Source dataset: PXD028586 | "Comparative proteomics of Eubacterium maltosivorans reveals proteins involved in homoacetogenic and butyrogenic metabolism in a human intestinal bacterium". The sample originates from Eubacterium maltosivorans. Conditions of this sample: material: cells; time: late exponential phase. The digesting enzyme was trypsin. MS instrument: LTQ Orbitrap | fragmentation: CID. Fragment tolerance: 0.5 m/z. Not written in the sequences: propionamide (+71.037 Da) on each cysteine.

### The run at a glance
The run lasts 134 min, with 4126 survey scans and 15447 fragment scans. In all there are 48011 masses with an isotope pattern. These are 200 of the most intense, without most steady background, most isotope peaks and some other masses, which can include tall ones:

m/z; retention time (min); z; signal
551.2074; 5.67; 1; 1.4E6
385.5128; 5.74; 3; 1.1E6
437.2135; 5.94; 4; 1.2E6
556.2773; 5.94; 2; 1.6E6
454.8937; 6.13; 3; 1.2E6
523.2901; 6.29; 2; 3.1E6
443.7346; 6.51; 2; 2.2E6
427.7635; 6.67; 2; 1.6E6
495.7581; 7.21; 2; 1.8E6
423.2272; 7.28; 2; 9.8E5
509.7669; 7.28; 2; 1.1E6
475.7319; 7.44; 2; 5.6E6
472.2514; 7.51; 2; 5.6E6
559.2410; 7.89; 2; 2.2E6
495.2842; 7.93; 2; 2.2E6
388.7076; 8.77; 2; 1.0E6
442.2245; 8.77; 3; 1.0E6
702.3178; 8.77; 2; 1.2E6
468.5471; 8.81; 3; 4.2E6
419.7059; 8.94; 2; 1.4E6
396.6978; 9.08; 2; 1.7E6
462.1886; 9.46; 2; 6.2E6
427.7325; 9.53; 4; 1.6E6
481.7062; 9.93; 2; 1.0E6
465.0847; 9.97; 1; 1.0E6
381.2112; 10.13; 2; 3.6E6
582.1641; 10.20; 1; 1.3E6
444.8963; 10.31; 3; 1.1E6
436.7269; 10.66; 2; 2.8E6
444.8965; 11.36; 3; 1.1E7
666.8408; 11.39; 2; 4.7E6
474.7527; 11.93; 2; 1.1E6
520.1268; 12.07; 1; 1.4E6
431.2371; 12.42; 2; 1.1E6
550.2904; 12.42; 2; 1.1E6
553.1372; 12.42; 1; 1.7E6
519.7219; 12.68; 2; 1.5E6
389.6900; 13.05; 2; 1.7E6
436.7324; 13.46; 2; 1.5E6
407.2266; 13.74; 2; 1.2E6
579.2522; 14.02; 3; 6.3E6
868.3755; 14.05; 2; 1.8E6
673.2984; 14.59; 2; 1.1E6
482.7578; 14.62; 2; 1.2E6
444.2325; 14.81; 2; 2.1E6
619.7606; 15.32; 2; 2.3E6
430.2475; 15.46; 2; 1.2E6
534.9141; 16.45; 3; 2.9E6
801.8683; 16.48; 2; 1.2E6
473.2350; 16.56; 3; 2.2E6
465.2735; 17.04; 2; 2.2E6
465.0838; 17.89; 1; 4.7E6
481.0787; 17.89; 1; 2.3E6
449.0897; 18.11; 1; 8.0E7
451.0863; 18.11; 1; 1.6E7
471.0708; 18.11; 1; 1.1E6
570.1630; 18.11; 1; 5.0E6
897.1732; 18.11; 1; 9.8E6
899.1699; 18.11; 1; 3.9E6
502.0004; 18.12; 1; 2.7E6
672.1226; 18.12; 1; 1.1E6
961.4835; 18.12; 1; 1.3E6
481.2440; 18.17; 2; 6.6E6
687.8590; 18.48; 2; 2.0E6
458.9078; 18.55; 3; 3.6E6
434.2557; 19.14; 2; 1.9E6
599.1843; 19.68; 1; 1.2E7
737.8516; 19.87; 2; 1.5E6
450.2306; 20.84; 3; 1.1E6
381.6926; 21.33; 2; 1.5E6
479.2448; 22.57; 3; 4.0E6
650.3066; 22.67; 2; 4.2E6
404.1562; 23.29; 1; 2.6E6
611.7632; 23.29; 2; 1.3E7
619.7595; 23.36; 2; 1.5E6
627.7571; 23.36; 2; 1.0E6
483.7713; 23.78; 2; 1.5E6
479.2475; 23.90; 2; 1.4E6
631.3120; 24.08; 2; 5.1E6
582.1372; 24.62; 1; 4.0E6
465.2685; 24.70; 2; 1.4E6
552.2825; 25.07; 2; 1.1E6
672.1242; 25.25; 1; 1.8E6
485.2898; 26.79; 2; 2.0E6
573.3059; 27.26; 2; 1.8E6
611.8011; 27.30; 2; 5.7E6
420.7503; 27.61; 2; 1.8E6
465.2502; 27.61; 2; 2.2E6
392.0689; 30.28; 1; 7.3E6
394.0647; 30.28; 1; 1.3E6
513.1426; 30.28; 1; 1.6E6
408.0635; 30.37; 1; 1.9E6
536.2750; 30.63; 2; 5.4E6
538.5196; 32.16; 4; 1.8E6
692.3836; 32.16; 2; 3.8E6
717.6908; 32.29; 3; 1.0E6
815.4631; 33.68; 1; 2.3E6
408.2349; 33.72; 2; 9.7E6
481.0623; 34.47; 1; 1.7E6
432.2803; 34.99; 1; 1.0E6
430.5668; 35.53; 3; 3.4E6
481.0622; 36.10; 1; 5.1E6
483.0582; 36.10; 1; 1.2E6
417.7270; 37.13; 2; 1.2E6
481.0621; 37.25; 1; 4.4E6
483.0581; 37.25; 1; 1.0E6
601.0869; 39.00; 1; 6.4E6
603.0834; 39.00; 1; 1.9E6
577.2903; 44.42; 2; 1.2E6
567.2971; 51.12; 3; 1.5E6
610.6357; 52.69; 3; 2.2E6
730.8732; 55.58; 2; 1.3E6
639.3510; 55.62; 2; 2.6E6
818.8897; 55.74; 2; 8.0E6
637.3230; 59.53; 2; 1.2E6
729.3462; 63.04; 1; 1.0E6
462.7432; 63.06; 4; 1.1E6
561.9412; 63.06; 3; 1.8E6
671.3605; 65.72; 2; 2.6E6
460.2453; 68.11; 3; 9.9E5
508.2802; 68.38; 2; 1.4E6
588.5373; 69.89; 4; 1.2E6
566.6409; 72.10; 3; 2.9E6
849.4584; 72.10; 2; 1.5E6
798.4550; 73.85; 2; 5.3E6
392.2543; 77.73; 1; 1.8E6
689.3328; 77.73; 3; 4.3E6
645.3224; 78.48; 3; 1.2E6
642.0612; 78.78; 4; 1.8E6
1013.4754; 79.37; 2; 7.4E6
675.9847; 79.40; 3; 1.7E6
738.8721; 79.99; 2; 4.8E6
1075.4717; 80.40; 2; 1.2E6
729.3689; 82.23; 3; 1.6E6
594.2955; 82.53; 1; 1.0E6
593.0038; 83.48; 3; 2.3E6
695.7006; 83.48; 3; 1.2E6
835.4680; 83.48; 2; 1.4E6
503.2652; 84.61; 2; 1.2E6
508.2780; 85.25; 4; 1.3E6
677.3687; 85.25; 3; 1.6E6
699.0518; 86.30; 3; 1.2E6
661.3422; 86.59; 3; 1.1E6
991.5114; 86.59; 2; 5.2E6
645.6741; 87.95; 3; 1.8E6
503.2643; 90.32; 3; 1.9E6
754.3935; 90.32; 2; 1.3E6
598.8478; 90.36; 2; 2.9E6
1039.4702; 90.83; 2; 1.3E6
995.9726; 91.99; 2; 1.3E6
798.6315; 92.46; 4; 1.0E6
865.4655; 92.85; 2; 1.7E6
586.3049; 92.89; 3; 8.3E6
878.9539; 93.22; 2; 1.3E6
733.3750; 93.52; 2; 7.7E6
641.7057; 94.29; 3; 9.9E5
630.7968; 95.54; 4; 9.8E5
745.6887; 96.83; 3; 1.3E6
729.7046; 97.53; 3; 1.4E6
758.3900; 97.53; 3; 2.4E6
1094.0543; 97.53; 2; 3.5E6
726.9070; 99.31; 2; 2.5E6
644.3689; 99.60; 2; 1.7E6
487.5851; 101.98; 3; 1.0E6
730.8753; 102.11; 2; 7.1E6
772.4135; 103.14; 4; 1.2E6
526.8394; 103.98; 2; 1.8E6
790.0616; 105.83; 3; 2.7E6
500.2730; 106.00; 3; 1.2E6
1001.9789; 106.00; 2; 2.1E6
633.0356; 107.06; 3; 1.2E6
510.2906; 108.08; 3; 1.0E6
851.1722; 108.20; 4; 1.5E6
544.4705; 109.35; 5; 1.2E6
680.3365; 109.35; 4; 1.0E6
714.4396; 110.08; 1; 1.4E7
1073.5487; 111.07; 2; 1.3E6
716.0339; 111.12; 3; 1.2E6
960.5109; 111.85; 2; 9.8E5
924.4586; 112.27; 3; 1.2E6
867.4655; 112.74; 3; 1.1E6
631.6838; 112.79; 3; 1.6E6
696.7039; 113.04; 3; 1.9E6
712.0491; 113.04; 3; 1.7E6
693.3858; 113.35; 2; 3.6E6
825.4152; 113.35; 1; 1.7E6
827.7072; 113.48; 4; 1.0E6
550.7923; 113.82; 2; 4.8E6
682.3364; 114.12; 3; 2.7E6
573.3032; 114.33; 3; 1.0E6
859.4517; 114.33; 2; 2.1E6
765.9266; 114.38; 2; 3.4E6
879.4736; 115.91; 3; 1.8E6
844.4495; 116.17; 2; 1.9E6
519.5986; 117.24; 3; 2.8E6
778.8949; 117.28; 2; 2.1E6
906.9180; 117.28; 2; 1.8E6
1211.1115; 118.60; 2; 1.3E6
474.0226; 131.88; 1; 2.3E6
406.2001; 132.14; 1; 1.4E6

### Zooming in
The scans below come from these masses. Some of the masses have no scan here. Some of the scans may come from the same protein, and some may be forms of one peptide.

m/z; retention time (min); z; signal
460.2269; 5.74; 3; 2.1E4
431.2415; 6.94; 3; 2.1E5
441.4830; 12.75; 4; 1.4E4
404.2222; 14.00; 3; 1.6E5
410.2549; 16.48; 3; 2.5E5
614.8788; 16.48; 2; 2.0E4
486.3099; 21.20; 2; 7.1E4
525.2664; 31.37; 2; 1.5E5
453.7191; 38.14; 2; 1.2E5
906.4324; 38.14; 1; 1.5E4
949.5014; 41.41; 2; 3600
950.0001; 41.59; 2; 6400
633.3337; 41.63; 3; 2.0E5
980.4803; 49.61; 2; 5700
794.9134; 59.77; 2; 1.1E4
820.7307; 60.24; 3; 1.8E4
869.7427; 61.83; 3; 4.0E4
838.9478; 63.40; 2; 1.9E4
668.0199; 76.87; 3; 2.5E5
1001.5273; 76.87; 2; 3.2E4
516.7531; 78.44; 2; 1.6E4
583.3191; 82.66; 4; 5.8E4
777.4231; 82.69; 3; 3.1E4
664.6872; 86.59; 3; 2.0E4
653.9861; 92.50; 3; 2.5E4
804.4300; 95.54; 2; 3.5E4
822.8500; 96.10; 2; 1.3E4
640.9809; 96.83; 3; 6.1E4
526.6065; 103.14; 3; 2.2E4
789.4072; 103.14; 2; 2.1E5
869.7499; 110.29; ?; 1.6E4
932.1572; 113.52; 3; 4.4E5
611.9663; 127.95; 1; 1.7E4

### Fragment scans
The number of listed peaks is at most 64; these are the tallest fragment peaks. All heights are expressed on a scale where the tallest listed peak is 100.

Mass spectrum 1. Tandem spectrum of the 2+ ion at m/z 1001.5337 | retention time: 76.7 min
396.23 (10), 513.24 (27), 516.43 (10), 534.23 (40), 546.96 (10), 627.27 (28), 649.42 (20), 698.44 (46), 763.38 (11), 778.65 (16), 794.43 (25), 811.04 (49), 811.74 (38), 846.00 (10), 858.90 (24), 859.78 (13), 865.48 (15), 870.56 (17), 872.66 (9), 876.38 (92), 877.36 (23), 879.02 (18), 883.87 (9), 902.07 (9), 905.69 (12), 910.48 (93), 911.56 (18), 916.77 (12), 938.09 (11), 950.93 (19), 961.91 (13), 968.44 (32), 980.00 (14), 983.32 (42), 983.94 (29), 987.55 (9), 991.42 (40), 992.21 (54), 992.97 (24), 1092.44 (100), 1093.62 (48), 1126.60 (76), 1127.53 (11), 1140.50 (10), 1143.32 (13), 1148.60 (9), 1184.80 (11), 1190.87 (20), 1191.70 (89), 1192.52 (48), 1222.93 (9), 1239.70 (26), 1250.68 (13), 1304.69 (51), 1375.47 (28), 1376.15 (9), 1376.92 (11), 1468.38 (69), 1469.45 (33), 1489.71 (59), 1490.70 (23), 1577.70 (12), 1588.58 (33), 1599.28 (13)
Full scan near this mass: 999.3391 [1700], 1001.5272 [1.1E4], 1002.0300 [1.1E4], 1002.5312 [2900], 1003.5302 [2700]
Matched peaks: 534.23 [y6], 649.42 [y7], 763.38 [y8], 876.38 [y9], 991.42 [y10], 1092.44 [y11], 546.96 [y11²⁺], 1191.70 [y12], 1304.69 [y13], 1375.47 [y14], 1489.71 [y15], 1588.58 [y16], 858.90 [y17²⁺], 513.24 [b5], 627.27 [b6], 698.44 [b7], 910.48 [b9], 1126.60 [b11], 1239.70 [b12], 879.02 [b18²⁺], 396.23 [b4-H2O], 794.43 [b8-NH3], 992.21 [prec-H2O²⁺], 877.36 [y9 isotope], 911.56 [b9 isotope], 1093.62 [y11 isotope], 1127.53 [b11 isotope], 1192.52 [y12 isotope], 1490.70 [y15 isotope]
Peptide call: LGDKVNAIVTDLNDGSGSVK
Conf.: almost certain
Source protein: 4-hydroxy-3-methylbut-2-enyl diphosphate reductase (ispH, A0A2A5TA71)

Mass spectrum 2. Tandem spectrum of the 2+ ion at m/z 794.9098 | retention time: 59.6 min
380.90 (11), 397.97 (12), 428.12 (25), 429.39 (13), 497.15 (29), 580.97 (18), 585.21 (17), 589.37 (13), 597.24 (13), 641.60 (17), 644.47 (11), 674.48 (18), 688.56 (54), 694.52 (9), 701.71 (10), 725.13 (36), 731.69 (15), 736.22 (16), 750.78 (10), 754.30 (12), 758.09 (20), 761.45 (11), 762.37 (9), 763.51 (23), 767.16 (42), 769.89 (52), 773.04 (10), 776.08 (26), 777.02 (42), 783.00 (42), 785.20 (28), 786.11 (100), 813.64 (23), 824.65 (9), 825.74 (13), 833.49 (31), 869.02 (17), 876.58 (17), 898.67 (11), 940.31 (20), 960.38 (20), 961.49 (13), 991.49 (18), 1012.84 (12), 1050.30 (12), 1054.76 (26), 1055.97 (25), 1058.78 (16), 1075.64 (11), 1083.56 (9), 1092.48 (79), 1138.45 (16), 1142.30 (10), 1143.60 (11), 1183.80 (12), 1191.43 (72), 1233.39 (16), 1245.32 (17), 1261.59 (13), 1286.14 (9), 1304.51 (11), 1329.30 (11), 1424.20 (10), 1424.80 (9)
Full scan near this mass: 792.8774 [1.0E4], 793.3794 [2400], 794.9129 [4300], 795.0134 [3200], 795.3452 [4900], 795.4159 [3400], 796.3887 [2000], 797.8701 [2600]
Relative to scan 1, this peptide measures about 413.25 Da lighter. Shared peaks include scan 1's y8, y9, y10, y11, y12 and y13. Shifted by that mass: scan 1's b9 to 497.15 (b5 here).
Matched peaks: 763.51 [y8], 876.58 [y9], 991.49 [y10], 1092.48 [y11], 1191.43 [y12], 1304.51 [y13], 688.56 [y14²⁺], 497.15 [b5], 940.31 [b9], 1424.80 [b15-H2O], 786.11 [prec-H2O²⁺]
Peptide call: VNAIVTDLNDGSGSVK
Conf.: almost certain
Source protein: 4-hydroxy-3-methylbut-2-enyl diphosphate reductase (ispH, A0A2A5TA71)

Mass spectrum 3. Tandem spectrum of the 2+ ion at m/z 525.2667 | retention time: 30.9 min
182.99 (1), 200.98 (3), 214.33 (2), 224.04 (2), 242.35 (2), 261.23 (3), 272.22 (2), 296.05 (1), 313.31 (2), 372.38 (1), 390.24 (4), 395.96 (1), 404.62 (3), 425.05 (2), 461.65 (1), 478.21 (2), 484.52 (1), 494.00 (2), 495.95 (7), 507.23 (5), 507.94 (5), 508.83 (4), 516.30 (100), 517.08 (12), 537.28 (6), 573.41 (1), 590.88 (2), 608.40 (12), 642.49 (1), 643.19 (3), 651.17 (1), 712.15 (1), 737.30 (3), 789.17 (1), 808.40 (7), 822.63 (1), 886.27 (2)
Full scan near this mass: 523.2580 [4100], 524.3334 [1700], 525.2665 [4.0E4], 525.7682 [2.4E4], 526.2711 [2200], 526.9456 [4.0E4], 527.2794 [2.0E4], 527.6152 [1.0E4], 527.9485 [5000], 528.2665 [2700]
Matched peaks: 261.23 [y2], 390.24 [y3], 537.28 [y4], 608.40 [y5], 737.30 [y6], 808.40 [y7], 242.35 [b2], 516.30 [prec-H2O²⁺]
Peptide call: QLAEAFENK
Conf.: almost certain
Source protein: 4-hydroxy-3-methylbut-2-enyl diphosphate reductase (ispH, A0A2A5TA71)

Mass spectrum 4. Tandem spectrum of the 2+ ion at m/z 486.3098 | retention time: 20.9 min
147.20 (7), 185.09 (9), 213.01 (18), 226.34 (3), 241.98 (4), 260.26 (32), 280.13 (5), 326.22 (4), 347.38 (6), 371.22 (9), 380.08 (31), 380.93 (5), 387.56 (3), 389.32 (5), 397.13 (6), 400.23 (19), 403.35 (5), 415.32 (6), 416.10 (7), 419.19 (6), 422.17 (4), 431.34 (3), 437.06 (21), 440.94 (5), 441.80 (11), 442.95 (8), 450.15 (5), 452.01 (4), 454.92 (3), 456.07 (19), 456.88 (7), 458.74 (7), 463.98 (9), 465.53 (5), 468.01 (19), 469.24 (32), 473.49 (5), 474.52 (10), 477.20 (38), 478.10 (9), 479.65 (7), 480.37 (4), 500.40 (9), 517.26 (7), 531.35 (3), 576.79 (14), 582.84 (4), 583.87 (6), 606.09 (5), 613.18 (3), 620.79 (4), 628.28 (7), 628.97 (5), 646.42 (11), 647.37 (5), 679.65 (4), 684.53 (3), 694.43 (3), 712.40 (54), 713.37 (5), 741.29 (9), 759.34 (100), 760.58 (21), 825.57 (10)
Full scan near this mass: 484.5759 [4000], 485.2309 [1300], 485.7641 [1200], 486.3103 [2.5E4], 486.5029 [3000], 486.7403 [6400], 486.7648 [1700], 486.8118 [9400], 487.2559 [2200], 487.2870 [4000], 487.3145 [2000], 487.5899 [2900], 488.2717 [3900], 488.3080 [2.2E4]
Matched peaks: 147.20 [y1], 260.26 [y2], 389.32 [y3], 517.26 [y4], 646.42 [y5], 759.34 [y6], 380.08 [y6²⁺], 213.01 [b2], 326.22 [b3], 712.40 [b6], 825.57 [b7], 500.40 [y4-NH3], 628.28 [y5-H2O], 694.43 [b6-H2O], 185.09 [a2], 371.22 [y3-H2O or y6-H2O²⁺], 437.06 [y7²⁺ or b4-H2O], 477.20 [prec-H2O²⁺], 647.37 [y5 isotope], 713.37 [b6 isotope]
Peptide call: VILEKEIK
Conf.: almost certain
Source protein: 4-hydroxy-3-methylbut-2-enyl diphosphate reductase (ispH, A0A2A5TA71)

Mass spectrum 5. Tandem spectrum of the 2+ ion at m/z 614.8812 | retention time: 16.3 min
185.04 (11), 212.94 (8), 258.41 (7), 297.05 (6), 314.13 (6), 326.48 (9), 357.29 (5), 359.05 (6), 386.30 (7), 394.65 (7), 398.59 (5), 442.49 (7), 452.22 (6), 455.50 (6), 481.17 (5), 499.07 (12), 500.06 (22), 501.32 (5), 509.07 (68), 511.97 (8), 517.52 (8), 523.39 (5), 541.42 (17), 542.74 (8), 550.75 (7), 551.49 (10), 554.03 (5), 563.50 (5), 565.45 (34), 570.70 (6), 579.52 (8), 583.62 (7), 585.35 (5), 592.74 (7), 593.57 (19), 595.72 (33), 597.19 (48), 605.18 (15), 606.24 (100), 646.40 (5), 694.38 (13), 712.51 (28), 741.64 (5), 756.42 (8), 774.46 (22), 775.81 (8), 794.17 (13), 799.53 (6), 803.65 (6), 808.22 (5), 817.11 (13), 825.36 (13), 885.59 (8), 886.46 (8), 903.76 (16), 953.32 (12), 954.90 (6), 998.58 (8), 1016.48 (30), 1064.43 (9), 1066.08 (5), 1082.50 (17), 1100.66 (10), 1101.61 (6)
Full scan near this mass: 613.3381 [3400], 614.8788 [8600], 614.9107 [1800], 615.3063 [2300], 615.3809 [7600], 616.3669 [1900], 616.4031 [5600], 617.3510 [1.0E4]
Against scan 4, this peptide measures about 257.14 Da heavier. Recurring here: scan 4's b2, b6 and b7. Shifted by that mass, divided by the ion's charge: scan 4's y2 to 517.52 (y4 here), y3 to 646.40 (y5 here), y4 to 774.46 (y6 here), y6 to 1016.48 (y8 here), y6²⁺ to 509.07 (y8²⁺ here).
Matched peaks: 517.52 [y4], 646.40 [y5], 774.46 [y6], 452.22 [y7²⁺], 1016.48 [y8], 509.07 [y8²⁺], 565.45 [y9²⁺], 212.94 [b2], 712.51 [b6], 825.36 [b7], 953.32 [b8], 1082.50 [b9], 386.30 [y3-H2O], 756.42 [y6-H2O], 885.59 [y7-H2O], 886.46 [y7-NH3], 998.58 [y8-H2O], 694.38 [b6-H2O], 1064.43 [b9-H2O], 185.04 [a2], 606.24 [prec-H2O²⁺]
Peptide call: VILEKEIKEK
Conf.: almost certain
Source protein: 4-hydroxy-3-methylbut-2-enyl diphosphate reductase (ispH, A0A2A5TA71)

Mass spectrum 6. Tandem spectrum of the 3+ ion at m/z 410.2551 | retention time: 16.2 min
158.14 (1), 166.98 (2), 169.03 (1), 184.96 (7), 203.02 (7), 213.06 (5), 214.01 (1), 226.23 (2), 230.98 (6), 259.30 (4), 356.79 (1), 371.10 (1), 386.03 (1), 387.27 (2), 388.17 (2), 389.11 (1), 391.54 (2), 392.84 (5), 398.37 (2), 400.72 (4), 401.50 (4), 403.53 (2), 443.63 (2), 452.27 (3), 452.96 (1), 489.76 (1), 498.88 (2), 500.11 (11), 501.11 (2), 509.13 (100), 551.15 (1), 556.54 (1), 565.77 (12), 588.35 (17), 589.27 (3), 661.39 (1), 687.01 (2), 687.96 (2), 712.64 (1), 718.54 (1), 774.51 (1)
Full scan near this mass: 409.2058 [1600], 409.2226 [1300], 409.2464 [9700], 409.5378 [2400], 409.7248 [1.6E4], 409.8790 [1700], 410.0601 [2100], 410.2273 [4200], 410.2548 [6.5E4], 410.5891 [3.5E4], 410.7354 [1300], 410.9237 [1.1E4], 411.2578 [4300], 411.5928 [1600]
The same neutral mass as scan 5, at another charge and at about the same time. Recurring here: that scan's b2, y7²⁺, y8²⁺ and y9²⁺.
Matched peaks: 452.27 [y7²⁺], 509.13 [y8²⁺], 565.77 [y9²⁺], 213.06 [b2]
Peptide call: VILEKEIKEK
Conf.: almost certain
Source protein: 4-hydroxy-3-methylbut-2-enyl diphosphate reductase (ispH, A0A2A5TA71)

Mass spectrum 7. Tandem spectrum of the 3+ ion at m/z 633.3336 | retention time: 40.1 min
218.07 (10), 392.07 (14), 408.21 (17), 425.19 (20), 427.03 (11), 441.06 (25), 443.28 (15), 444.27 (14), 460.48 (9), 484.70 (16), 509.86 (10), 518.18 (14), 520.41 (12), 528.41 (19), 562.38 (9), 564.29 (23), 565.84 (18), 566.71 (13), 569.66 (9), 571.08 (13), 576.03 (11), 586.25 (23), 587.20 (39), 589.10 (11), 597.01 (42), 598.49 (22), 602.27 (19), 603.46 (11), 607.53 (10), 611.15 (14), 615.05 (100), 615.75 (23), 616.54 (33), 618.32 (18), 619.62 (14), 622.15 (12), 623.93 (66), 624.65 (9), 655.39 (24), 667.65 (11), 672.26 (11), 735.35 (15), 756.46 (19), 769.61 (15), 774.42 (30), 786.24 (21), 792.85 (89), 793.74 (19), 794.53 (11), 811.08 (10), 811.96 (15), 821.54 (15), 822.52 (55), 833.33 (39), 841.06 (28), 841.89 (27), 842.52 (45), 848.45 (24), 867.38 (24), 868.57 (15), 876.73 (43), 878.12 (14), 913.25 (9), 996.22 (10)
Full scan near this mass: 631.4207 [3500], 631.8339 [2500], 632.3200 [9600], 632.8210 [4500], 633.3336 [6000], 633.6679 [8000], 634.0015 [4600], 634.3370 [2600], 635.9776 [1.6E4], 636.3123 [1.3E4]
Matched peaks: 218.07 [y2], 460.48 [y4], 774.42 [y7], 565.84 [y10²⁺], 792.85 [y14²⁺], 867.38 [b8], 841.06 [b15²⁺], 876.73 [b16²⁺], 655.39 [b6 or b12²⁺], 868.57 [b8 isotope]
Peptide call: ANEPKDLVEKGQEIEAK
Conf.: almost certain
Source protein: 4-hydroxy-3-methylbut-2-enyl diphosphate reductase (ispH, A0A2A5TA71)

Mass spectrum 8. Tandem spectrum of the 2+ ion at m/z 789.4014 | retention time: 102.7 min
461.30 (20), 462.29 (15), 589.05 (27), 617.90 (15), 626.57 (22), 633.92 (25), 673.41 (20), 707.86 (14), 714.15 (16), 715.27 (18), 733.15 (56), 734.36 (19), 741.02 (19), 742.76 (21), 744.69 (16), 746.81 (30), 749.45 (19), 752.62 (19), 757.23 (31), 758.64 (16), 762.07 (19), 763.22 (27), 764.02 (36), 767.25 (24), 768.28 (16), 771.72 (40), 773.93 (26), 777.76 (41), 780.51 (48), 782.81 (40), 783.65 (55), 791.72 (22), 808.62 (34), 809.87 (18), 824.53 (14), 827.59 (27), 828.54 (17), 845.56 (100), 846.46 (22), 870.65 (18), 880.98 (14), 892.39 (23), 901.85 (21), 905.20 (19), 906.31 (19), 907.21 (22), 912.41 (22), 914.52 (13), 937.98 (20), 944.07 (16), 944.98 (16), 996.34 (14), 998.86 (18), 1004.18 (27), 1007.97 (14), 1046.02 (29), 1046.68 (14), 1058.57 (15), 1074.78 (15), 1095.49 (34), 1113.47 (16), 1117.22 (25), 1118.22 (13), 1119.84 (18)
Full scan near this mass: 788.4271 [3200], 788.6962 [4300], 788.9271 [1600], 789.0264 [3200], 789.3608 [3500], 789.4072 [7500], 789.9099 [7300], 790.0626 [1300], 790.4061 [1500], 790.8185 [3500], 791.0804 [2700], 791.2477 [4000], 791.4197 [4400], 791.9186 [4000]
Matched peaks: 673.41 [y7], 845.56 [y9], 633.92 [b5], 733.15 [b6], 905.20 [b8], 1117.22 [b10], 715.27 [b6-H2O], 780.51 [prec-H2O²⁺], 846.46 [y9 isotope], 1118.22 [b10 isotope]
Peptide call: FDELEVGDIVGGTVK
Conf.: highly likely
Source protein: 4-hydroxy-3-methylbut-2-enyl diphosphate reductase (ispH, A0A2A5TA71)

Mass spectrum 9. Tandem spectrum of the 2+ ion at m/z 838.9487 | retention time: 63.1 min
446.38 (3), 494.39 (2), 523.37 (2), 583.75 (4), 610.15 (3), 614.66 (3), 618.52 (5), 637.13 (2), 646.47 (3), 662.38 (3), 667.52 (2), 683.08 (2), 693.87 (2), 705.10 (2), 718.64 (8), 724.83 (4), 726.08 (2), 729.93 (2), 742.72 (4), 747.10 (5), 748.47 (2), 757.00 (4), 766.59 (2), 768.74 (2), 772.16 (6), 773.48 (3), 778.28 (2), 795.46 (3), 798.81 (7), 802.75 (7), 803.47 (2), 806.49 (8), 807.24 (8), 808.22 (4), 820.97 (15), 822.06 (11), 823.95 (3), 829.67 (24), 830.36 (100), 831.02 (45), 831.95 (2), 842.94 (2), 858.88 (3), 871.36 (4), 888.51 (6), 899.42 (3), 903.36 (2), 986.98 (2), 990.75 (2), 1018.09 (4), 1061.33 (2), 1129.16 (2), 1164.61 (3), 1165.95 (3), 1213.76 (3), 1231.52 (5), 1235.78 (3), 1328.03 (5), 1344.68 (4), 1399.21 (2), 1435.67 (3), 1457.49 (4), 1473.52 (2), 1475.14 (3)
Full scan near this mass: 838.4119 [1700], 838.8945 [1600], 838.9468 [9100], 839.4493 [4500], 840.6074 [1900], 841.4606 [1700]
Compared with scan 3, this peptide measures about 627.36 Da heavier. Shifted by that mass: scan 3's y2 to 888.51 (y8 here), y4 to 1164.61 (y10 here), y5 to 1235.78 (y11 here), y7 to 1435.67 (y13 here).
Matched peaks: 446.38 [y4], 646.47 [y6], 888.51 [y8], 1164.61 [y10], 1235.78 [y11], 1435.67 [y13], 718.64 [y13²⁺], 903.36 [b8], 1231.52 [b11], 1344.68 [b12], 871.36 [y8-NH3], 830.36 [prec-H2O²⁺]
Peptide call: QLAEAFENKTVLEGK
Conf.: almost certain
Source protein: 4-hydroxy-3-methylbut-2-enyl diphosphate reductase (ispH, A0A2A5TA71)

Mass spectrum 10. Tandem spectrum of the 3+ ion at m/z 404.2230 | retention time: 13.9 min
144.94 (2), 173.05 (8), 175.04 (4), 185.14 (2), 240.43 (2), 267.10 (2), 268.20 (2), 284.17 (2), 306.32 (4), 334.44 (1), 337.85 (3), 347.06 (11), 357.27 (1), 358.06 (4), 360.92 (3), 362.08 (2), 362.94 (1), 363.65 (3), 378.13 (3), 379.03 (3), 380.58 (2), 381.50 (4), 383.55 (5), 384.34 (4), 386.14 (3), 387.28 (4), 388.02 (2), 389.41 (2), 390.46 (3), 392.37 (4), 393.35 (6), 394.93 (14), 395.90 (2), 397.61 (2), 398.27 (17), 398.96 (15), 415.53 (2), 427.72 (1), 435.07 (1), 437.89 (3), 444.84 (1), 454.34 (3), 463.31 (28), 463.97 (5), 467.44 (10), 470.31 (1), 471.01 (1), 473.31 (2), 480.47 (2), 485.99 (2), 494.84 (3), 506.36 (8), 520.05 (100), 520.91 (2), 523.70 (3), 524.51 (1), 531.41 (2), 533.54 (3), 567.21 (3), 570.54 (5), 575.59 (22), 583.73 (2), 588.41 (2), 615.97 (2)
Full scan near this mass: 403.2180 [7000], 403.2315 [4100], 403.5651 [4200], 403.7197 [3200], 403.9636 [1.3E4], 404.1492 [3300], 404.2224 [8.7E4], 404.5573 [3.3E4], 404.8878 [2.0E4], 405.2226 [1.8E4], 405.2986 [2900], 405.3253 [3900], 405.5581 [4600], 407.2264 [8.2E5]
Matched peaks: 175.04 [y1], 398.96 [y7²⁺], 463.31 [y8²⁺], 520.05 [y9²⁺], 347.06 [y9³⁺], 570.54 [y10²⁺], 173.05 [b2]
Peptide call: ATLEAPERPAR
Conf.: almost certain
Source protein: 4-hydroxy-3-methylbut-2-enyl diphosphate reductase (ispH, A0A2A5TA71)

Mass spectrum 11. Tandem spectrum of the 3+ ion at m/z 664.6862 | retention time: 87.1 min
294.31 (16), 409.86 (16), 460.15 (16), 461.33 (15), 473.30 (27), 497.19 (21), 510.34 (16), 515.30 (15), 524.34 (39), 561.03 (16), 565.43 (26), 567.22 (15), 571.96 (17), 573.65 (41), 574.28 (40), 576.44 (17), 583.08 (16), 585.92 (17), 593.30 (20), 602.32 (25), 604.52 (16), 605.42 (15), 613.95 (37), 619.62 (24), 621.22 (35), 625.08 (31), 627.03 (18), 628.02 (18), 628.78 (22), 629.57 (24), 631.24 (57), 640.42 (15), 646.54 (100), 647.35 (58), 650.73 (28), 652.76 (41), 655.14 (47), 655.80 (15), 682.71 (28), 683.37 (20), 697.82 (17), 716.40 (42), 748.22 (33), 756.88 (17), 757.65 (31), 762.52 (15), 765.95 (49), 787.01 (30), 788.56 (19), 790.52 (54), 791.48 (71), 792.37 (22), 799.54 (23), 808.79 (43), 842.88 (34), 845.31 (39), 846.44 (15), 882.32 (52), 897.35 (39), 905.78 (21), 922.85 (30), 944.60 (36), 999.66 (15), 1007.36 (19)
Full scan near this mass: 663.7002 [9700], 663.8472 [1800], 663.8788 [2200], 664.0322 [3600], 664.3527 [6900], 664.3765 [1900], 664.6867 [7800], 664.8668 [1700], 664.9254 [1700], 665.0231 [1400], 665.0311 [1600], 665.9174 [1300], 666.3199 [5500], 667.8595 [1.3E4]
Matched peaks: 788.56 [y8], 845.31 [y9], 944.60 [y10], 524.34 [b8²⁺], 573.65 [b9²⁺], 602.32 [b10²⁺], 765.95 [b13²⁺], 846.44 [y9 isotope]
Peptide call: EKRFDELEVGDIVGGTVK selected as M+1
Conf.: highly likely
Source protein: 4-hydroxy-3-methylbut-2-enyl diphosphate reductase (ispH, A0A2A5TA71)

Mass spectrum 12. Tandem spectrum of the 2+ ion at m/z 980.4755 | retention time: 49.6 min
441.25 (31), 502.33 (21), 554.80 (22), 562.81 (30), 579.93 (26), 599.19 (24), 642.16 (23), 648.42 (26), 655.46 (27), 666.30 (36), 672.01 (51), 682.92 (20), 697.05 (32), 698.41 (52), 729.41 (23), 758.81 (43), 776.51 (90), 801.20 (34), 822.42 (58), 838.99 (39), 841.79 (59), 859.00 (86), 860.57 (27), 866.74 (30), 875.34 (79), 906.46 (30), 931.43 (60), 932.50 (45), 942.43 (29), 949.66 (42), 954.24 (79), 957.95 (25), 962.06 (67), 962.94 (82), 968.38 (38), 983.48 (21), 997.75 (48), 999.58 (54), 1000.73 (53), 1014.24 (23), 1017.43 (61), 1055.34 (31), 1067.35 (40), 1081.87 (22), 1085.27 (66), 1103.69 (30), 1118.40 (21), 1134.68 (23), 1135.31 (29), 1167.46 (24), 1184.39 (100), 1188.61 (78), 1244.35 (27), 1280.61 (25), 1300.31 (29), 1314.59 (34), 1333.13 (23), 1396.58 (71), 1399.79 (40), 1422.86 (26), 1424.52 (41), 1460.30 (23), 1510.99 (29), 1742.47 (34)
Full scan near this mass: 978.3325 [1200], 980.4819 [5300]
Matched peaks: 648.42 [y6], 776.51 [y7], 875.34 [y8], 1103.69 [y10], 729.41 [b6], 1085.27 [b9], 1184.39 [b10], 1067.35 [b9-H2O], 1167.46 [b10-NH3]
Peptide call: LEQEQTQEVVQETEAAK
Conf.: almost certain
Source protein: 4-hydroxy-3-methylbut-2-enyl diphosphate reductase (ispH, A0A2A5TA71)

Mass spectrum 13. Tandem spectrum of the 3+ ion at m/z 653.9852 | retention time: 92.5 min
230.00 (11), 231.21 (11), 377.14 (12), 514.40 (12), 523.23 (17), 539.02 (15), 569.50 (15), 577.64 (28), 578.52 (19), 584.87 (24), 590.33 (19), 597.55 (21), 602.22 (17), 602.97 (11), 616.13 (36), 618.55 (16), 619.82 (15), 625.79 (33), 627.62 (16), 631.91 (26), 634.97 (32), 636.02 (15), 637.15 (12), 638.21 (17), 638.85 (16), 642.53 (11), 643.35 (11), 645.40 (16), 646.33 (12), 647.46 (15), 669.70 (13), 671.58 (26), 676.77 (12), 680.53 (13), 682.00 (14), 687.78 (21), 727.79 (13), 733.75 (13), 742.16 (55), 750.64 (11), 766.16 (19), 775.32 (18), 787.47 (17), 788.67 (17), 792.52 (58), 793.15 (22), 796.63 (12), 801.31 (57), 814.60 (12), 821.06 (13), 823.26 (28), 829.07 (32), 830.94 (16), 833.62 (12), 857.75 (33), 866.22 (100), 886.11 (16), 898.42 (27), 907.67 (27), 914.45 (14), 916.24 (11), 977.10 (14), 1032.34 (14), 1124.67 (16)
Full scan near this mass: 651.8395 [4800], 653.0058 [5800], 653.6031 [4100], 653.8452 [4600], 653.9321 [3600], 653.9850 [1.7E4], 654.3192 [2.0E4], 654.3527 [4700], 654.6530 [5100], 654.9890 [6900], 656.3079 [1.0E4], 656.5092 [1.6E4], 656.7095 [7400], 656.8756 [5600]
Matched peaks: 787.47 [y7], 584.87 [y10²⁺], 742.16 [y12²⁺], 866.22 [y14²⁺], 616.13 [y15³⁺], 230.00 [b2], 377.14 [b3], 801.31 [b13²⁺], 857.75 [b14²⁺], 907.67 [b15²⁺], 775.32 [b6-NH3], 792.52 [y13²⁺ or b6]
Peptide call: NDFTWKHDEELADLVK
Conf.: almost certain
Source protein: 4-hydroxy-3-methylbut-2-enyl diphosphate reductase (ispH, A0A2A5TA71)

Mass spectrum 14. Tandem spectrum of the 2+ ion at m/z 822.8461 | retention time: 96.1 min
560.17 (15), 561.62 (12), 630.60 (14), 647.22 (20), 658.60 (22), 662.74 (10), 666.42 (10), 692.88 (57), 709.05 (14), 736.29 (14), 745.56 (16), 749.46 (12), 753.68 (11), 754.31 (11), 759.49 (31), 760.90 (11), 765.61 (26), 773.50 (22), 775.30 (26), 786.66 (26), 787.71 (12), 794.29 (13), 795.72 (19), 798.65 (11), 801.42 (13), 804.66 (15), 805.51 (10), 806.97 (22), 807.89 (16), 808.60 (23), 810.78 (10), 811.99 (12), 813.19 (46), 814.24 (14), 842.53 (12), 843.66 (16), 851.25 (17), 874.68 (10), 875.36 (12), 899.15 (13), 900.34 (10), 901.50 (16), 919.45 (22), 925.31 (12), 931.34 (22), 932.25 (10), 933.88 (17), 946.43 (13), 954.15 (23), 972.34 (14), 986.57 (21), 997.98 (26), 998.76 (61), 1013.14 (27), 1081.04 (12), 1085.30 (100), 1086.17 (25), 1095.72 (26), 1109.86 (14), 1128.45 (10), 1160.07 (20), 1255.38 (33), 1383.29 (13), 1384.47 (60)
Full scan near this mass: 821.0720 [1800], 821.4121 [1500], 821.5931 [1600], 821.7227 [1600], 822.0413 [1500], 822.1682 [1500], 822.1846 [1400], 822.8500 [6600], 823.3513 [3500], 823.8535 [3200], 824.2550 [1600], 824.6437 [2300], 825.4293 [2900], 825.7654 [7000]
Matched peaks: 736.29 [y6], 851.25 [y7], 1085.30 [y9], 1255.38 [y11], 1384.47 [y12], 692.88 [y12²⁺], 560.17 [b5], 647.22 [b6], 794.29 [b7], 1086.17 [y9 isotope]
Peptide call: LFEGLSFDDEDDDK
Conf.: almost certain
Source protein: 4-hydroxy-3-methylbut-2-enyl diphosphate reductase (ispH, A0A2A5TA71)

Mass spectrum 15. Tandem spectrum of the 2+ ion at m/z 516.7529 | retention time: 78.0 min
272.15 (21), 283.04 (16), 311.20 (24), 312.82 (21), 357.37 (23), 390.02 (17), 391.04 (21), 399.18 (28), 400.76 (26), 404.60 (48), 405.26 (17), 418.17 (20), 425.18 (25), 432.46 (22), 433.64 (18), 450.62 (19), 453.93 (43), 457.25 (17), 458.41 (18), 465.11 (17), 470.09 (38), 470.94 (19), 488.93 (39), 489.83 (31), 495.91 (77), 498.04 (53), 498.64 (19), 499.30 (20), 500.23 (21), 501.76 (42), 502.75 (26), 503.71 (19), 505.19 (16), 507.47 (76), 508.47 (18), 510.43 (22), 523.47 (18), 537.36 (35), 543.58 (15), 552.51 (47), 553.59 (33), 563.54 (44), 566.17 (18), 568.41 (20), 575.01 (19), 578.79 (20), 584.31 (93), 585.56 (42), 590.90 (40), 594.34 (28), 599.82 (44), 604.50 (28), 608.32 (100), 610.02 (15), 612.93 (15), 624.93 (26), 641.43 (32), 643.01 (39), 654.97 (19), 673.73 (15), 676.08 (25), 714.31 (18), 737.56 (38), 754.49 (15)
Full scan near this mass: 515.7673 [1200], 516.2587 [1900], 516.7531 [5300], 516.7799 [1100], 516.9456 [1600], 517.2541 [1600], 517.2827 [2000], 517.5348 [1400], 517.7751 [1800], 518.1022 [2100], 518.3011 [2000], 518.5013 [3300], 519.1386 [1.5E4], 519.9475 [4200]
Relative to scan 3, the neutral mass is about 17.03 Da lighter. Shared peaks include that scan's y3, y4, y5 and y6.
Matched peaks: 390.02 [y3], 537.36 [y4], 608.32 [y5], 737.56 [y6], 425.18 [b4], 507.47 [prec-H2O²⁺]
Peptide call: [Gln->pyro-Glu]-QLAEAFENK
Conf.: highly likely
Source protein: 4-hydroxy-3-methylbut-2-enyl diphosphate reductase (ispH, A0A2A5TA71)

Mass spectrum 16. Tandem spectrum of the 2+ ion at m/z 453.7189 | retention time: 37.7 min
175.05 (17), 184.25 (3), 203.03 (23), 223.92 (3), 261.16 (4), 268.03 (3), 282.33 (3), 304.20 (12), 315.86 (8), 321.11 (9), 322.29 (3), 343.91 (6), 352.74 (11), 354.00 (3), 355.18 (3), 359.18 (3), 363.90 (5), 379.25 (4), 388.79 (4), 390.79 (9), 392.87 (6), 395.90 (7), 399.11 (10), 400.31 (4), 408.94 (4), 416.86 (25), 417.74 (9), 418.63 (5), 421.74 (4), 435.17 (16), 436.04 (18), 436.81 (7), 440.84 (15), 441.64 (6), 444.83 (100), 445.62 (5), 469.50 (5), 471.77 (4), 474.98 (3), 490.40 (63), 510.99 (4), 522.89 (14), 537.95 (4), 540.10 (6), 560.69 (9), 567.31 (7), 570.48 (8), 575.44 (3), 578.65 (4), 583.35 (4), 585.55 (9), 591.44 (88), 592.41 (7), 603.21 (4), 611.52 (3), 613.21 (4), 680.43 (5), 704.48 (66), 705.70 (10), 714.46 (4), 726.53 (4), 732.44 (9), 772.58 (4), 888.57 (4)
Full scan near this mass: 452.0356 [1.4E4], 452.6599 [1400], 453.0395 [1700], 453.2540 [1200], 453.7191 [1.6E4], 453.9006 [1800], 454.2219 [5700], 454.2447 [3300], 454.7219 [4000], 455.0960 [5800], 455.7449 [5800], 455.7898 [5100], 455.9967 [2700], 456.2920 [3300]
Matched peaks: 304.20 [y2], 490.40 [y3], 591.44 [y4], 704.48 [y5], 352.74 [y5²⁺], 203.03 [b2], 603.21 [b5], 732.44 [b6], 399.11 [b4-H2O], 714.46 [b6-H2O], 175.05 [y1 or a2], 444.83 [prec-H2O²⁺], 592.41 [y4 isotope]
Peptide call: SDLTWER
Conf.: almost certain
Source protein: 4-hydroxy-3-methylbut-2-enyl diphosphate reductase (ispH, A0A2A5TA71)

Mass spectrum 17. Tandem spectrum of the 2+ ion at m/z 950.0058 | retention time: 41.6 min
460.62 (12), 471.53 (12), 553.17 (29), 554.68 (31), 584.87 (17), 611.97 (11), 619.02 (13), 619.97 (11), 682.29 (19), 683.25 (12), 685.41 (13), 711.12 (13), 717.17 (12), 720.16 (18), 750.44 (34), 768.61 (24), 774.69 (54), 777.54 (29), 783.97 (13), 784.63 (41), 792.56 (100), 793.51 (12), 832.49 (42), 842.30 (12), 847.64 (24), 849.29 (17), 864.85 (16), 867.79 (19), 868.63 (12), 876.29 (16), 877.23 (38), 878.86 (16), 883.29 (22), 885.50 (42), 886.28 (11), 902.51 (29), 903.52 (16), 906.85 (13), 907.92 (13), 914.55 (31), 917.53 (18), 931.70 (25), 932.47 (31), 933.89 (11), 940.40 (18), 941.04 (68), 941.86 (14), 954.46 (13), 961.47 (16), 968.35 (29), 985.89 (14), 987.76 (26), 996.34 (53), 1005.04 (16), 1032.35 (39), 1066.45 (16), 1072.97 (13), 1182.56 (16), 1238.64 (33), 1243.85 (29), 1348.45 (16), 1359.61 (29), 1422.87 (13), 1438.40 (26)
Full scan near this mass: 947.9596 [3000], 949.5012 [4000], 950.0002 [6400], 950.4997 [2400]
Matched peaks: 774.69 [y7], 902.51 [y8], 1243.85 [y11], 792.56 [y14²⁺], 768.61 [b7], 996.34 [b9], 750.44 [b7-H2O], 903.52 [y8 isotope]
Peptide call: ANEPKDLVEKGQEIEAK selected as M+1
Conf.: highly likely
Source protein: 4-hydroxy-3-methylbut-2-enyl diphosphate reductase (ispH, A0A2A5TA71)

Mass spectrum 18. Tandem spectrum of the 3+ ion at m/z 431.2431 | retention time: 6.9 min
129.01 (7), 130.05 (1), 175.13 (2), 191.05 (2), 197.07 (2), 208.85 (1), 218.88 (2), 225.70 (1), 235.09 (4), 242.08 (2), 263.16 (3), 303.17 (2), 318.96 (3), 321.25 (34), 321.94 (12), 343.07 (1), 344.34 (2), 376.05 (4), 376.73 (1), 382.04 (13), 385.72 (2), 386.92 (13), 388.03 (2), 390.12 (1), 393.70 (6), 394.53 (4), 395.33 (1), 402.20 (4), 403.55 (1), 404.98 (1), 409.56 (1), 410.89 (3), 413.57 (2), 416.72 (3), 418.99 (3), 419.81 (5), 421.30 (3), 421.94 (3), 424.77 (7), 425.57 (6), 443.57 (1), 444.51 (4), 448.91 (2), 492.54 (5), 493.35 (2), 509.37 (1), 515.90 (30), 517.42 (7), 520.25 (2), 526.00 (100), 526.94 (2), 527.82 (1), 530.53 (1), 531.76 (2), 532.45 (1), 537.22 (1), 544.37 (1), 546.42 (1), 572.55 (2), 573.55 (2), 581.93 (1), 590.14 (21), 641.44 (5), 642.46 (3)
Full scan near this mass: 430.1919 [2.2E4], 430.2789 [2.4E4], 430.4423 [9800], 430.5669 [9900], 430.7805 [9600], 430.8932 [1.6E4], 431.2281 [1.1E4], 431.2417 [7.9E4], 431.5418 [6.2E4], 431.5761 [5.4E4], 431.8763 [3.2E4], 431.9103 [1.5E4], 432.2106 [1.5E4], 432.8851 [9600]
Matched peaks: 303.17 [y2], 402.20 [y3], 386.92 [y6²⁺], 526.00 [y8²⁺], 590.14 [y9²⁺], 242.08 [b2], 382.04 [b6²⁺]
Peptide call: IKYDNQKVQR
Conf.: almost certain
Source protein: 4-hydroxy-3-methylbut-2-enyl diphosphate reductase (ispH, A0A2A5TA71)

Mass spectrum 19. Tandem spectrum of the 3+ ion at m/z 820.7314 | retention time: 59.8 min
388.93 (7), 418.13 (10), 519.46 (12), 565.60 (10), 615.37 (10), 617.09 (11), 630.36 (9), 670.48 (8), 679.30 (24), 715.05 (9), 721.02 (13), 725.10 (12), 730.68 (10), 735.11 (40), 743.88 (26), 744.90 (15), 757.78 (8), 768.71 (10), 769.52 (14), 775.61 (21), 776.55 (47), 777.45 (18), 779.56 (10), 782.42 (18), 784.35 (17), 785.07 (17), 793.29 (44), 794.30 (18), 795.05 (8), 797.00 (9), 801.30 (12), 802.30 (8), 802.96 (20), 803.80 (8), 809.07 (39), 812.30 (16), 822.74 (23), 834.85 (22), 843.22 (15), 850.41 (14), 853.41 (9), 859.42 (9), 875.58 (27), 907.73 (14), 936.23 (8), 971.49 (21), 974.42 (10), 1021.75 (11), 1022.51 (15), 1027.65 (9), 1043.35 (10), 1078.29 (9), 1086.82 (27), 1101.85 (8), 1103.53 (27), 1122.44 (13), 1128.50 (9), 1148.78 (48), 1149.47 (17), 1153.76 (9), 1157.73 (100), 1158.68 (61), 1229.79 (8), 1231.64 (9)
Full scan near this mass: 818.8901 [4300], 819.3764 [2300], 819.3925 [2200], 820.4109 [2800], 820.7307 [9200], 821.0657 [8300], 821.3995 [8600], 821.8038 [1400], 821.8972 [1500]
Relative to scan 12, this peptide measures about 500.24 Da heavier. Shared peaks include that scan's y7, y8 and y10. Shifted by that mass: scan 12's b6 to 1229.79 (b10 here).
Matched peaks: 519.46 [y5], 776.55 [y7], 388.93 [y7²⁺], 875.58 [y8], 974.42 [y9], 1103.53 [y10], 1231.64 [y11], 859.42 [y15²⁺], 1101.85 [y19²⁺], 1128.50 [b9], 1229.79 [b10], 615.37 [b10²⁺], 743.88 [b12²⁺], 793.29 [b13²⁺], 843.22 [b14²⁺], 1086.82 [b18²⁺], 1122.44 [b19²⁺], 1157.73 [b20²⁺], 853.41 [b7-H2O], 1148.78 [b20-H2O²⁺], 735.11 [y19³⁺ or b12-H2O²⁺], 971.49 [b16²⁺ or y17-H2O²⁺], 777.45 [y7 isotope]
Peptide call: EENKLEQEQTQEVVQETEAAK
Conf.: almost certain
Source protein: 4-hydroxy-3-methylbut-2-enyl diphosphate reductase (ispH, A0A2A5TA71)

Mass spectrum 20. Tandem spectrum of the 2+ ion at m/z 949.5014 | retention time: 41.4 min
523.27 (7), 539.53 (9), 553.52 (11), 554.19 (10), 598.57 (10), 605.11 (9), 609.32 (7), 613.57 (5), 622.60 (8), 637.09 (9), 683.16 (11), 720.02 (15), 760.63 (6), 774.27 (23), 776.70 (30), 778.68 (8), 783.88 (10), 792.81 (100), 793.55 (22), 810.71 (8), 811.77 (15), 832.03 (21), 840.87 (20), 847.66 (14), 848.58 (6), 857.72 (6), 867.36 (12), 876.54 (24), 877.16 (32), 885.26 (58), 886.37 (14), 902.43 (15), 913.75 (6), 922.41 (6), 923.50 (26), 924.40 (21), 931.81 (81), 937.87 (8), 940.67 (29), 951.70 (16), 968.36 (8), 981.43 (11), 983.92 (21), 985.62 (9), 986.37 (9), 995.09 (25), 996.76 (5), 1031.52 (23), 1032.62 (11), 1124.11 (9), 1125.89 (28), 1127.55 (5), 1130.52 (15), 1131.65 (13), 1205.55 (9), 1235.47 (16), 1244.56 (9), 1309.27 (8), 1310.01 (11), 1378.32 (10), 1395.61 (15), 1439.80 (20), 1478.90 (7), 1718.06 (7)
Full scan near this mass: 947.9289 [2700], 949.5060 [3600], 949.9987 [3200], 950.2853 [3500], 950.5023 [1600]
The same neutral mass as scan 7, at another charge. Recurring here: that scan's b8, b15²⁺, b16²⁺, y7 and y14²⁺.
Matched peaks: 774.27 [y7], 902.43 [y8], 1031.52 [y9], 1130.52 [y10], 622.60 [y11²⁺], 792.81 [y14²⁺], 913.75 [y16²⁺], 867.36 [b8], 720.02 [b13²⁺], 840.87 [b15²⁺], 876.54 [b16²⁺], 885.26 [y8-NH3], 613.57 [y11-H2O²⁺], 523.27 [b5-NH3], 637.09 [b6-H2O], 968.36 [a9], 940.67 [prec-H2O²⁺], 886.37 [y8-NH3 isotope], 1032.62 [y9 isotope], 1131.65 [y10 isotope]
Peptide call: ANEPKDLVEKGQEIEAK
Conf.: almost certain
Source protein: 4-hydroxy-3-methylbut-2-enyl diphosphate reductase (ispH, A0A2A5TA71)

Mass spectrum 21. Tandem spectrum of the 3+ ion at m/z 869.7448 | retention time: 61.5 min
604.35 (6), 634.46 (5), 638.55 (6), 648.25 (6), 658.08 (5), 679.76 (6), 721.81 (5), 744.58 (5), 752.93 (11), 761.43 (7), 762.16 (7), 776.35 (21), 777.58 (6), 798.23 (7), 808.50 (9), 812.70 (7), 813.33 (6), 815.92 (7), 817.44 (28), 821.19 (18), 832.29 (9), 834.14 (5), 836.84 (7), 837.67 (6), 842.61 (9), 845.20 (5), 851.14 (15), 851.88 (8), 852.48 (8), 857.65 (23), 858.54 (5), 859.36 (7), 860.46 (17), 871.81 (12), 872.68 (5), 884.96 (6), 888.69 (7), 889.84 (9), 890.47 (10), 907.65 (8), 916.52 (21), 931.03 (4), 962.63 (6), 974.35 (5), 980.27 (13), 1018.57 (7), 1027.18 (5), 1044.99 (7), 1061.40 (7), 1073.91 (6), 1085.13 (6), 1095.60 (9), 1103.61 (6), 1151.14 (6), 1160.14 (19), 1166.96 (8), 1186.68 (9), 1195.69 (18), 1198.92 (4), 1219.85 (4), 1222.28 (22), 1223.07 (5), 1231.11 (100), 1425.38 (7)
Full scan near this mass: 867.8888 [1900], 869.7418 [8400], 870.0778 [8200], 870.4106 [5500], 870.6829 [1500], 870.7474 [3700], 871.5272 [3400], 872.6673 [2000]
Relative to scan 19, this peptide measures about 147.04 Da heavier. Recurring here: that scan's y7 and y10. Moved by the same mass, divided by the ion's charge: scan 19's b12²⁺ to 817.44 (b13²⁺ here), b14²⁺ to 916.52 (b15²⁺ here), b18²⁺ to 1160.14 (b19²⁺ here), b19²⁺ to 1195.69 (b20²⁺ here).
Matched peaks: 776.35 [y7], 1103.61 [y10], 761.43 [b6], 890.47 [b7], 1018.57 [b8], 752.93 [b12²⁺], 817.44 [b13²⁺], 916.52 [b15²⁺], 1095.60 [b18²⁺], 1160.14 [b19²⁺], 1195.69 [b20²⁺], 808.50 [b13-H2O²⁺], 907.65 [b15-H2O²⁺], 1186.68 [b20-H2O²⁺], 980.27 [b16²⁺ or y17²⁺]
Peptide call: M[Oxidation]EENKLEQEQTQEVVQETEAAK
Conf.: almost certain
Source protein: 4-hydroxy-3-methylbut-2-enyl diphosphate reductase (ispH, A0A2A5TA71)

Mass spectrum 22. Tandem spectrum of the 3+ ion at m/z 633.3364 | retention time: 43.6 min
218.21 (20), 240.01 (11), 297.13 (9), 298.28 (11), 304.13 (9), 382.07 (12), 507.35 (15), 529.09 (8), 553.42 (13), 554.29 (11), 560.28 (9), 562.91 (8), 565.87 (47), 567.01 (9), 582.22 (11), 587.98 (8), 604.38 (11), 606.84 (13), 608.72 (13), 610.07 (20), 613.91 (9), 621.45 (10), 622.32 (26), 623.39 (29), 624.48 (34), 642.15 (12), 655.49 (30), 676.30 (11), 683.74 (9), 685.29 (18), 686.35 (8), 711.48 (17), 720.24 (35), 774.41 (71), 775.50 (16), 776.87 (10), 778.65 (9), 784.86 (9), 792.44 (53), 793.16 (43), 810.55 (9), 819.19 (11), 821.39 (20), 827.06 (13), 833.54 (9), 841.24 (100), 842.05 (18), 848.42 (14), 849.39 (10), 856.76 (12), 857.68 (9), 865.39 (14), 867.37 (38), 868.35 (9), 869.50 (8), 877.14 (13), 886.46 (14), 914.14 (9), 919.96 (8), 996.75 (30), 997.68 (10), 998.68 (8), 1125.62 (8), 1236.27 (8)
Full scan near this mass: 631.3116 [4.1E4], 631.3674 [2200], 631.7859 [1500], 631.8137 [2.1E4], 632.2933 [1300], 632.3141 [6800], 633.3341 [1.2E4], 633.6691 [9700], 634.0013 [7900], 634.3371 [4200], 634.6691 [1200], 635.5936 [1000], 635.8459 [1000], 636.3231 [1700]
The same neutral mass as scan 20, in a different charge state, but 2 min later. Recurring here: scan 20's b8, b13²⁺, b15²⁺, y7, y11²⁺, y14²⁺ and y16²⁺.
Matched peaks: 218.21 [y2], 774.41 [y7], 565.87 [y10²⁺], 622.32 [y11²⁺], 792.44 [y14²⁺], 914.14 [y16²⁺], 867.37 [b8], 996.75 [b9], 562.91 [b10²⁺], 720.24 [b13²⁺], 776.87 [b14²⁺], 841.24 [b15²⁺], 297.13 [b3-H2O], 655.49 [b12²⁺ or b6], 775.50 [y7 isotope], 868.35 [b8 isotope], 997.68 [b9 isotope]
Peptide call: ANEPKDLVEKGQEIEAK
Conf.: almost certain
Source protein: 4-hydroxy-3-methylbut-2-enyl diphosphate reductase (ispH, A0A2A5TA71)

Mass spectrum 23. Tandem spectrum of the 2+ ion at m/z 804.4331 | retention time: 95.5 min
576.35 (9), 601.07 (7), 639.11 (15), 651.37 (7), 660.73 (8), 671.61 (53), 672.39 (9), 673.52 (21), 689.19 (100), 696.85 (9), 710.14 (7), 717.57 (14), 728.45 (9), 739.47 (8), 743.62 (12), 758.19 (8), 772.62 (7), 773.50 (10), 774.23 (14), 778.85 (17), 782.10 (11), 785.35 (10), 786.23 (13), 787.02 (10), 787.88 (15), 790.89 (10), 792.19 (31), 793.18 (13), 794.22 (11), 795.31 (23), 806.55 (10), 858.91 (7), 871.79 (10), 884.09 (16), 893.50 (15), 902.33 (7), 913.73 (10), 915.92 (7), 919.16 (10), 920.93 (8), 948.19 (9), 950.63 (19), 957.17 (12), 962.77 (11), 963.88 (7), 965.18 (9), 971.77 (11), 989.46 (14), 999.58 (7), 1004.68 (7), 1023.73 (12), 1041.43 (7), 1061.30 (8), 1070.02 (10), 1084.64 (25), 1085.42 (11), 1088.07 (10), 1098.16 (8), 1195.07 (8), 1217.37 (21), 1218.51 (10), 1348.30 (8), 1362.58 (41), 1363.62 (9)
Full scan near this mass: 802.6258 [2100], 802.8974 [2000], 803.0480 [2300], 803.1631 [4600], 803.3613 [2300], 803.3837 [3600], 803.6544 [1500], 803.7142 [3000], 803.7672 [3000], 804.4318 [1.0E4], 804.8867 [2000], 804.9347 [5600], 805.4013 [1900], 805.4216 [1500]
Matched peaks: 773.50 [y7], 989.46 [y9], 1217.37 [y11], 1362.58 [b12], 795.31 [prec-H2O²⁺], 1218.51 [y11 isotope], 1363.62 [b12 isotope]
Peptide call: YVKDLESLIGEDVK
Conf.: about even
Source protein: 4-hydroxy-3-methylbut-2-enyl diphosphate reductase (ispH, A0A2A5TA71), if the peptide is right

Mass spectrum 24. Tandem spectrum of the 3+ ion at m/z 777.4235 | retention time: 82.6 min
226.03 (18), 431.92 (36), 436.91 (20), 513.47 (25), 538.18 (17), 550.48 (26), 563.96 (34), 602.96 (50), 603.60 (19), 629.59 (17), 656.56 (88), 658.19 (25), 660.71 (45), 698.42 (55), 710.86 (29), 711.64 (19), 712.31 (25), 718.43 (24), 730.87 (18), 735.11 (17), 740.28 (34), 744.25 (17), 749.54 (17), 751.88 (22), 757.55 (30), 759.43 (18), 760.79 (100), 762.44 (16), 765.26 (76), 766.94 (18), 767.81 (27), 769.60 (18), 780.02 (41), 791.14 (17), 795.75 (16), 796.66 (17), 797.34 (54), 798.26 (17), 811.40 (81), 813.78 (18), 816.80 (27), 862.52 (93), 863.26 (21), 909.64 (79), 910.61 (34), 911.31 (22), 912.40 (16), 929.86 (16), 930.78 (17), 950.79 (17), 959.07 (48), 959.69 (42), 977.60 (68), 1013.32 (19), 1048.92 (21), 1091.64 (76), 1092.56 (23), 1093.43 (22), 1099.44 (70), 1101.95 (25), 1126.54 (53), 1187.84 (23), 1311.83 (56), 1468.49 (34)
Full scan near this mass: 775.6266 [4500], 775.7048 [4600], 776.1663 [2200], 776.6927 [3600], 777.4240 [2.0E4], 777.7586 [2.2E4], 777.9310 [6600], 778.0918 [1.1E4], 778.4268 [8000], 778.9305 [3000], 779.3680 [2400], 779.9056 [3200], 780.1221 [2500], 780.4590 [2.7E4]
Relative to scan 1, this peptide measures about 328.20 Da heavier. The peaks in common include that scan's b5, b7 and b11. Shifted by that mass, divided by the ion's charge: scan 1's y6 to 862.52 (y9 here), y7 to 977.60 (y10 here), y8 to 1091.64 (y11 here), y11²⁺ to 710.86 (y14²⁺ here).
Matched peaks: 718.43 [y7], 862.52 [y9], 431.92 [y9²⁺], 977.60 [y10], 1091.64 [y11], 602.96 [y12²⁺], 660.71 [y13²⁺], 710.86 [y14²⁺], 760.79 [y15²⁺], 816.80 [y16²⁺], 909.64 [y18²⁺], 959.07 [y19²⁺], 513.47 [b5], 698.42 [b7], 811.40 [b8], 1126.54 [b11], 563.96 [b11²⁺], 735.11 [b14²⁺], 1048.92 [b21²⁺]
Peptide call: LGDKVNAIVTDLNDGSGSVKLSK
Conf.: almost certain
Source protein: 4-hydroxy-3-methylbut-2-enyl diphosphate reductase (ispH, A0A2A5TA71)

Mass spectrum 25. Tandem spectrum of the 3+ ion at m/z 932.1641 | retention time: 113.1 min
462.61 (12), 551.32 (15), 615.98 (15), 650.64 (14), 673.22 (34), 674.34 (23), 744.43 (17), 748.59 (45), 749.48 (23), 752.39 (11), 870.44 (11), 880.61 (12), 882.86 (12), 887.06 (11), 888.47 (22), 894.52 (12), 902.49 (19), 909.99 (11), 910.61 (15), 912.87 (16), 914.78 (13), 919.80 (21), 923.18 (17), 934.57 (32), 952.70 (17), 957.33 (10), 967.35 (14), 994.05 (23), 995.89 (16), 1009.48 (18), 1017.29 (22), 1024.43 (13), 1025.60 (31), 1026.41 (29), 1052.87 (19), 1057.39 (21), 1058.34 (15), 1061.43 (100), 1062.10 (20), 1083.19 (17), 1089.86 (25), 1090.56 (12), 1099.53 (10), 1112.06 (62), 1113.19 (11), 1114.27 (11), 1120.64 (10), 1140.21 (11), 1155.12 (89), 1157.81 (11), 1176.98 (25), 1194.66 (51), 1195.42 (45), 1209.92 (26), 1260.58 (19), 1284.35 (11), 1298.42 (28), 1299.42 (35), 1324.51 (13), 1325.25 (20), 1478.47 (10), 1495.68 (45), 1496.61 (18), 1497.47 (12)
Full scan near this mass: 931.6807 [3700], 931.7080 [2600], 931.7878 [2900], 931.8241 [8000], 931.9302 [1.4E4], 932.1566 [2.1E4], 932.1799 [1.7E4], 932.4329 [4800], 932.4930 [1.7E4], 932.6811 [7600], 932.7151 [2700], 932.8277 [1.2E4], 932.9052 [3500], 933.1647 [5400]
Matched peaks: 673.22 [y6], 744.43 [y7], 957.33 [y9], 1120.64 [y10], 1495.68 [y13], 748.59 [y13²⁺], 1155.12 [y20²⁺], 1025.60 [b17²⁺], 1061.43 [b18²⁺], 1194.66 [b21²⁺], 1260.58 [b22²⁺], 1324.51 [b23²⁺], 909.99 [b15-H2O²⁺], 1496.61 [y13 isotope]
Peptide call: IKELNPEVVYIPDYYNVAGPIMQK selected as M+1
Conf.: highly likely
Source protein: Amino acid-binding protein (CPZ25_019040, A0A4P9CEZ6)

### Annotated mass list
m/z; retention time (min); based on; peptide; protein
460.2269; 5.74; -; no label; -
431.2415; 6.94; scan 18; IKYDNQKVQR; ispH
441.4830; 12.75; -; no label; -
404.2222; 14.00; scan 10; ATLEAPERPAR; ispH
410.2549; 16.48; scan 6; VILEKEIKEK; ispH
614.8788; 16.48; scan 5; VILEKEIKEK; ispH
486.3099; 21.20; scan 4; VILEKEIK; ispH
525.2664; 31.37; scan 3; QLAEAFENK; ispH
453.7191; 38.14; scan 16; SDLTWER; ispH
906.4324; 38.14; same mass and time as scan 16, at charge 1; SDLTWER; ispH
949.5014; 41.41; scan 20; ANEPKDLVEKGQEIEAK; ispH
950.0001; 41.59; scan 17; ANEPKDLVEKGQEIEAK selected as M+1; ispH
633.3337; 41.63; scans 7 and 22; ANEPKDLVEKGQEIEAK; ispH
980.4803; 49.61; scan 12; LEQEQTQEVVQETEAAK; ispH
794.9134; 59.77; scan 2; VNAIVTDLNDGSGSVK; ispH
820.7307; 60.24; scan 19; EENKLEQEQTQEVVQETEAAK; ispH
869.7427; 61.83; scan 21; M[Oxidation]EENKLEQEQTQEVVQETEAAK; ispH
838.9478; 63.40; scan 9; QLAEAFENKTVLEGK; ispH
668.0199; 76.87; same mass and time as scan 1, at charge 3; LGDKVNAIVTDLNDGSGSVK; ispH
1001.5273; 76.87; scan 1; LGDKVNAIVTDLNDGSGSVK; ispH
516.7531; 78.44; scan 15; [Gln->pyro-Glu]-QLAEAFENK; ispH
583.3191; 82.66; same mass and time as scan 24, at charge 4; LGDKVNAIVTDLNDGSGSVKLSK; ispH
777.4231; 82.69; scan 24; LGDKVNAIVTDLNDGSGSVKLSK; ispH
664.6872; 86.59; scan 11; EKRFDELEVGDIVGGTVK selected as M+1; ispH
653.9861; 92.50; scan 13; NDFTWKHDEELADLVK; ispH
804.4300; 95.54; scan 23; YVKDLESLIGEDVK (uncertain); ispH, if the peptide is right
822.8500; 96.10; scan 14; LFEGLSFDDEDDDK; ispH
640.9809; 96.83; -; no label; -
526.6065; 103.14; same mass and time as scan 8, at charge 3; FDELEVGDIVGGTVK; ispH
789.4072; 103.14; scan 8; FDELEVGDIVGGTVK; ispH
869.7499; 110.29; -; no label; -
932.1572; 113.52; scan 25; IKELNPEVVYIPDYYNVAGPIMQK selected as M+1; Amino acid-binding protein (A0A4P9CEZ6)
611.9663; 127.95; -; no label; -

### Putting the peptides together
- Scans 1, 2, 3, 4, 5, 6, 7, 8, 9, 10, 11, 12, 13, 14, 15, 16, 17, 18, 19, 20, 21, 22 and 24: 18 peptides of 4-hydroxy-3-methylbut-2-enyl diphosphate reductase (ispH, A0A2A5TA71). These scans cover residues 275-296, 354-417, 478-487, 496-513, 534-557, 660-670 and 717-730 of its 730 residues. Scan 23 may belong here too.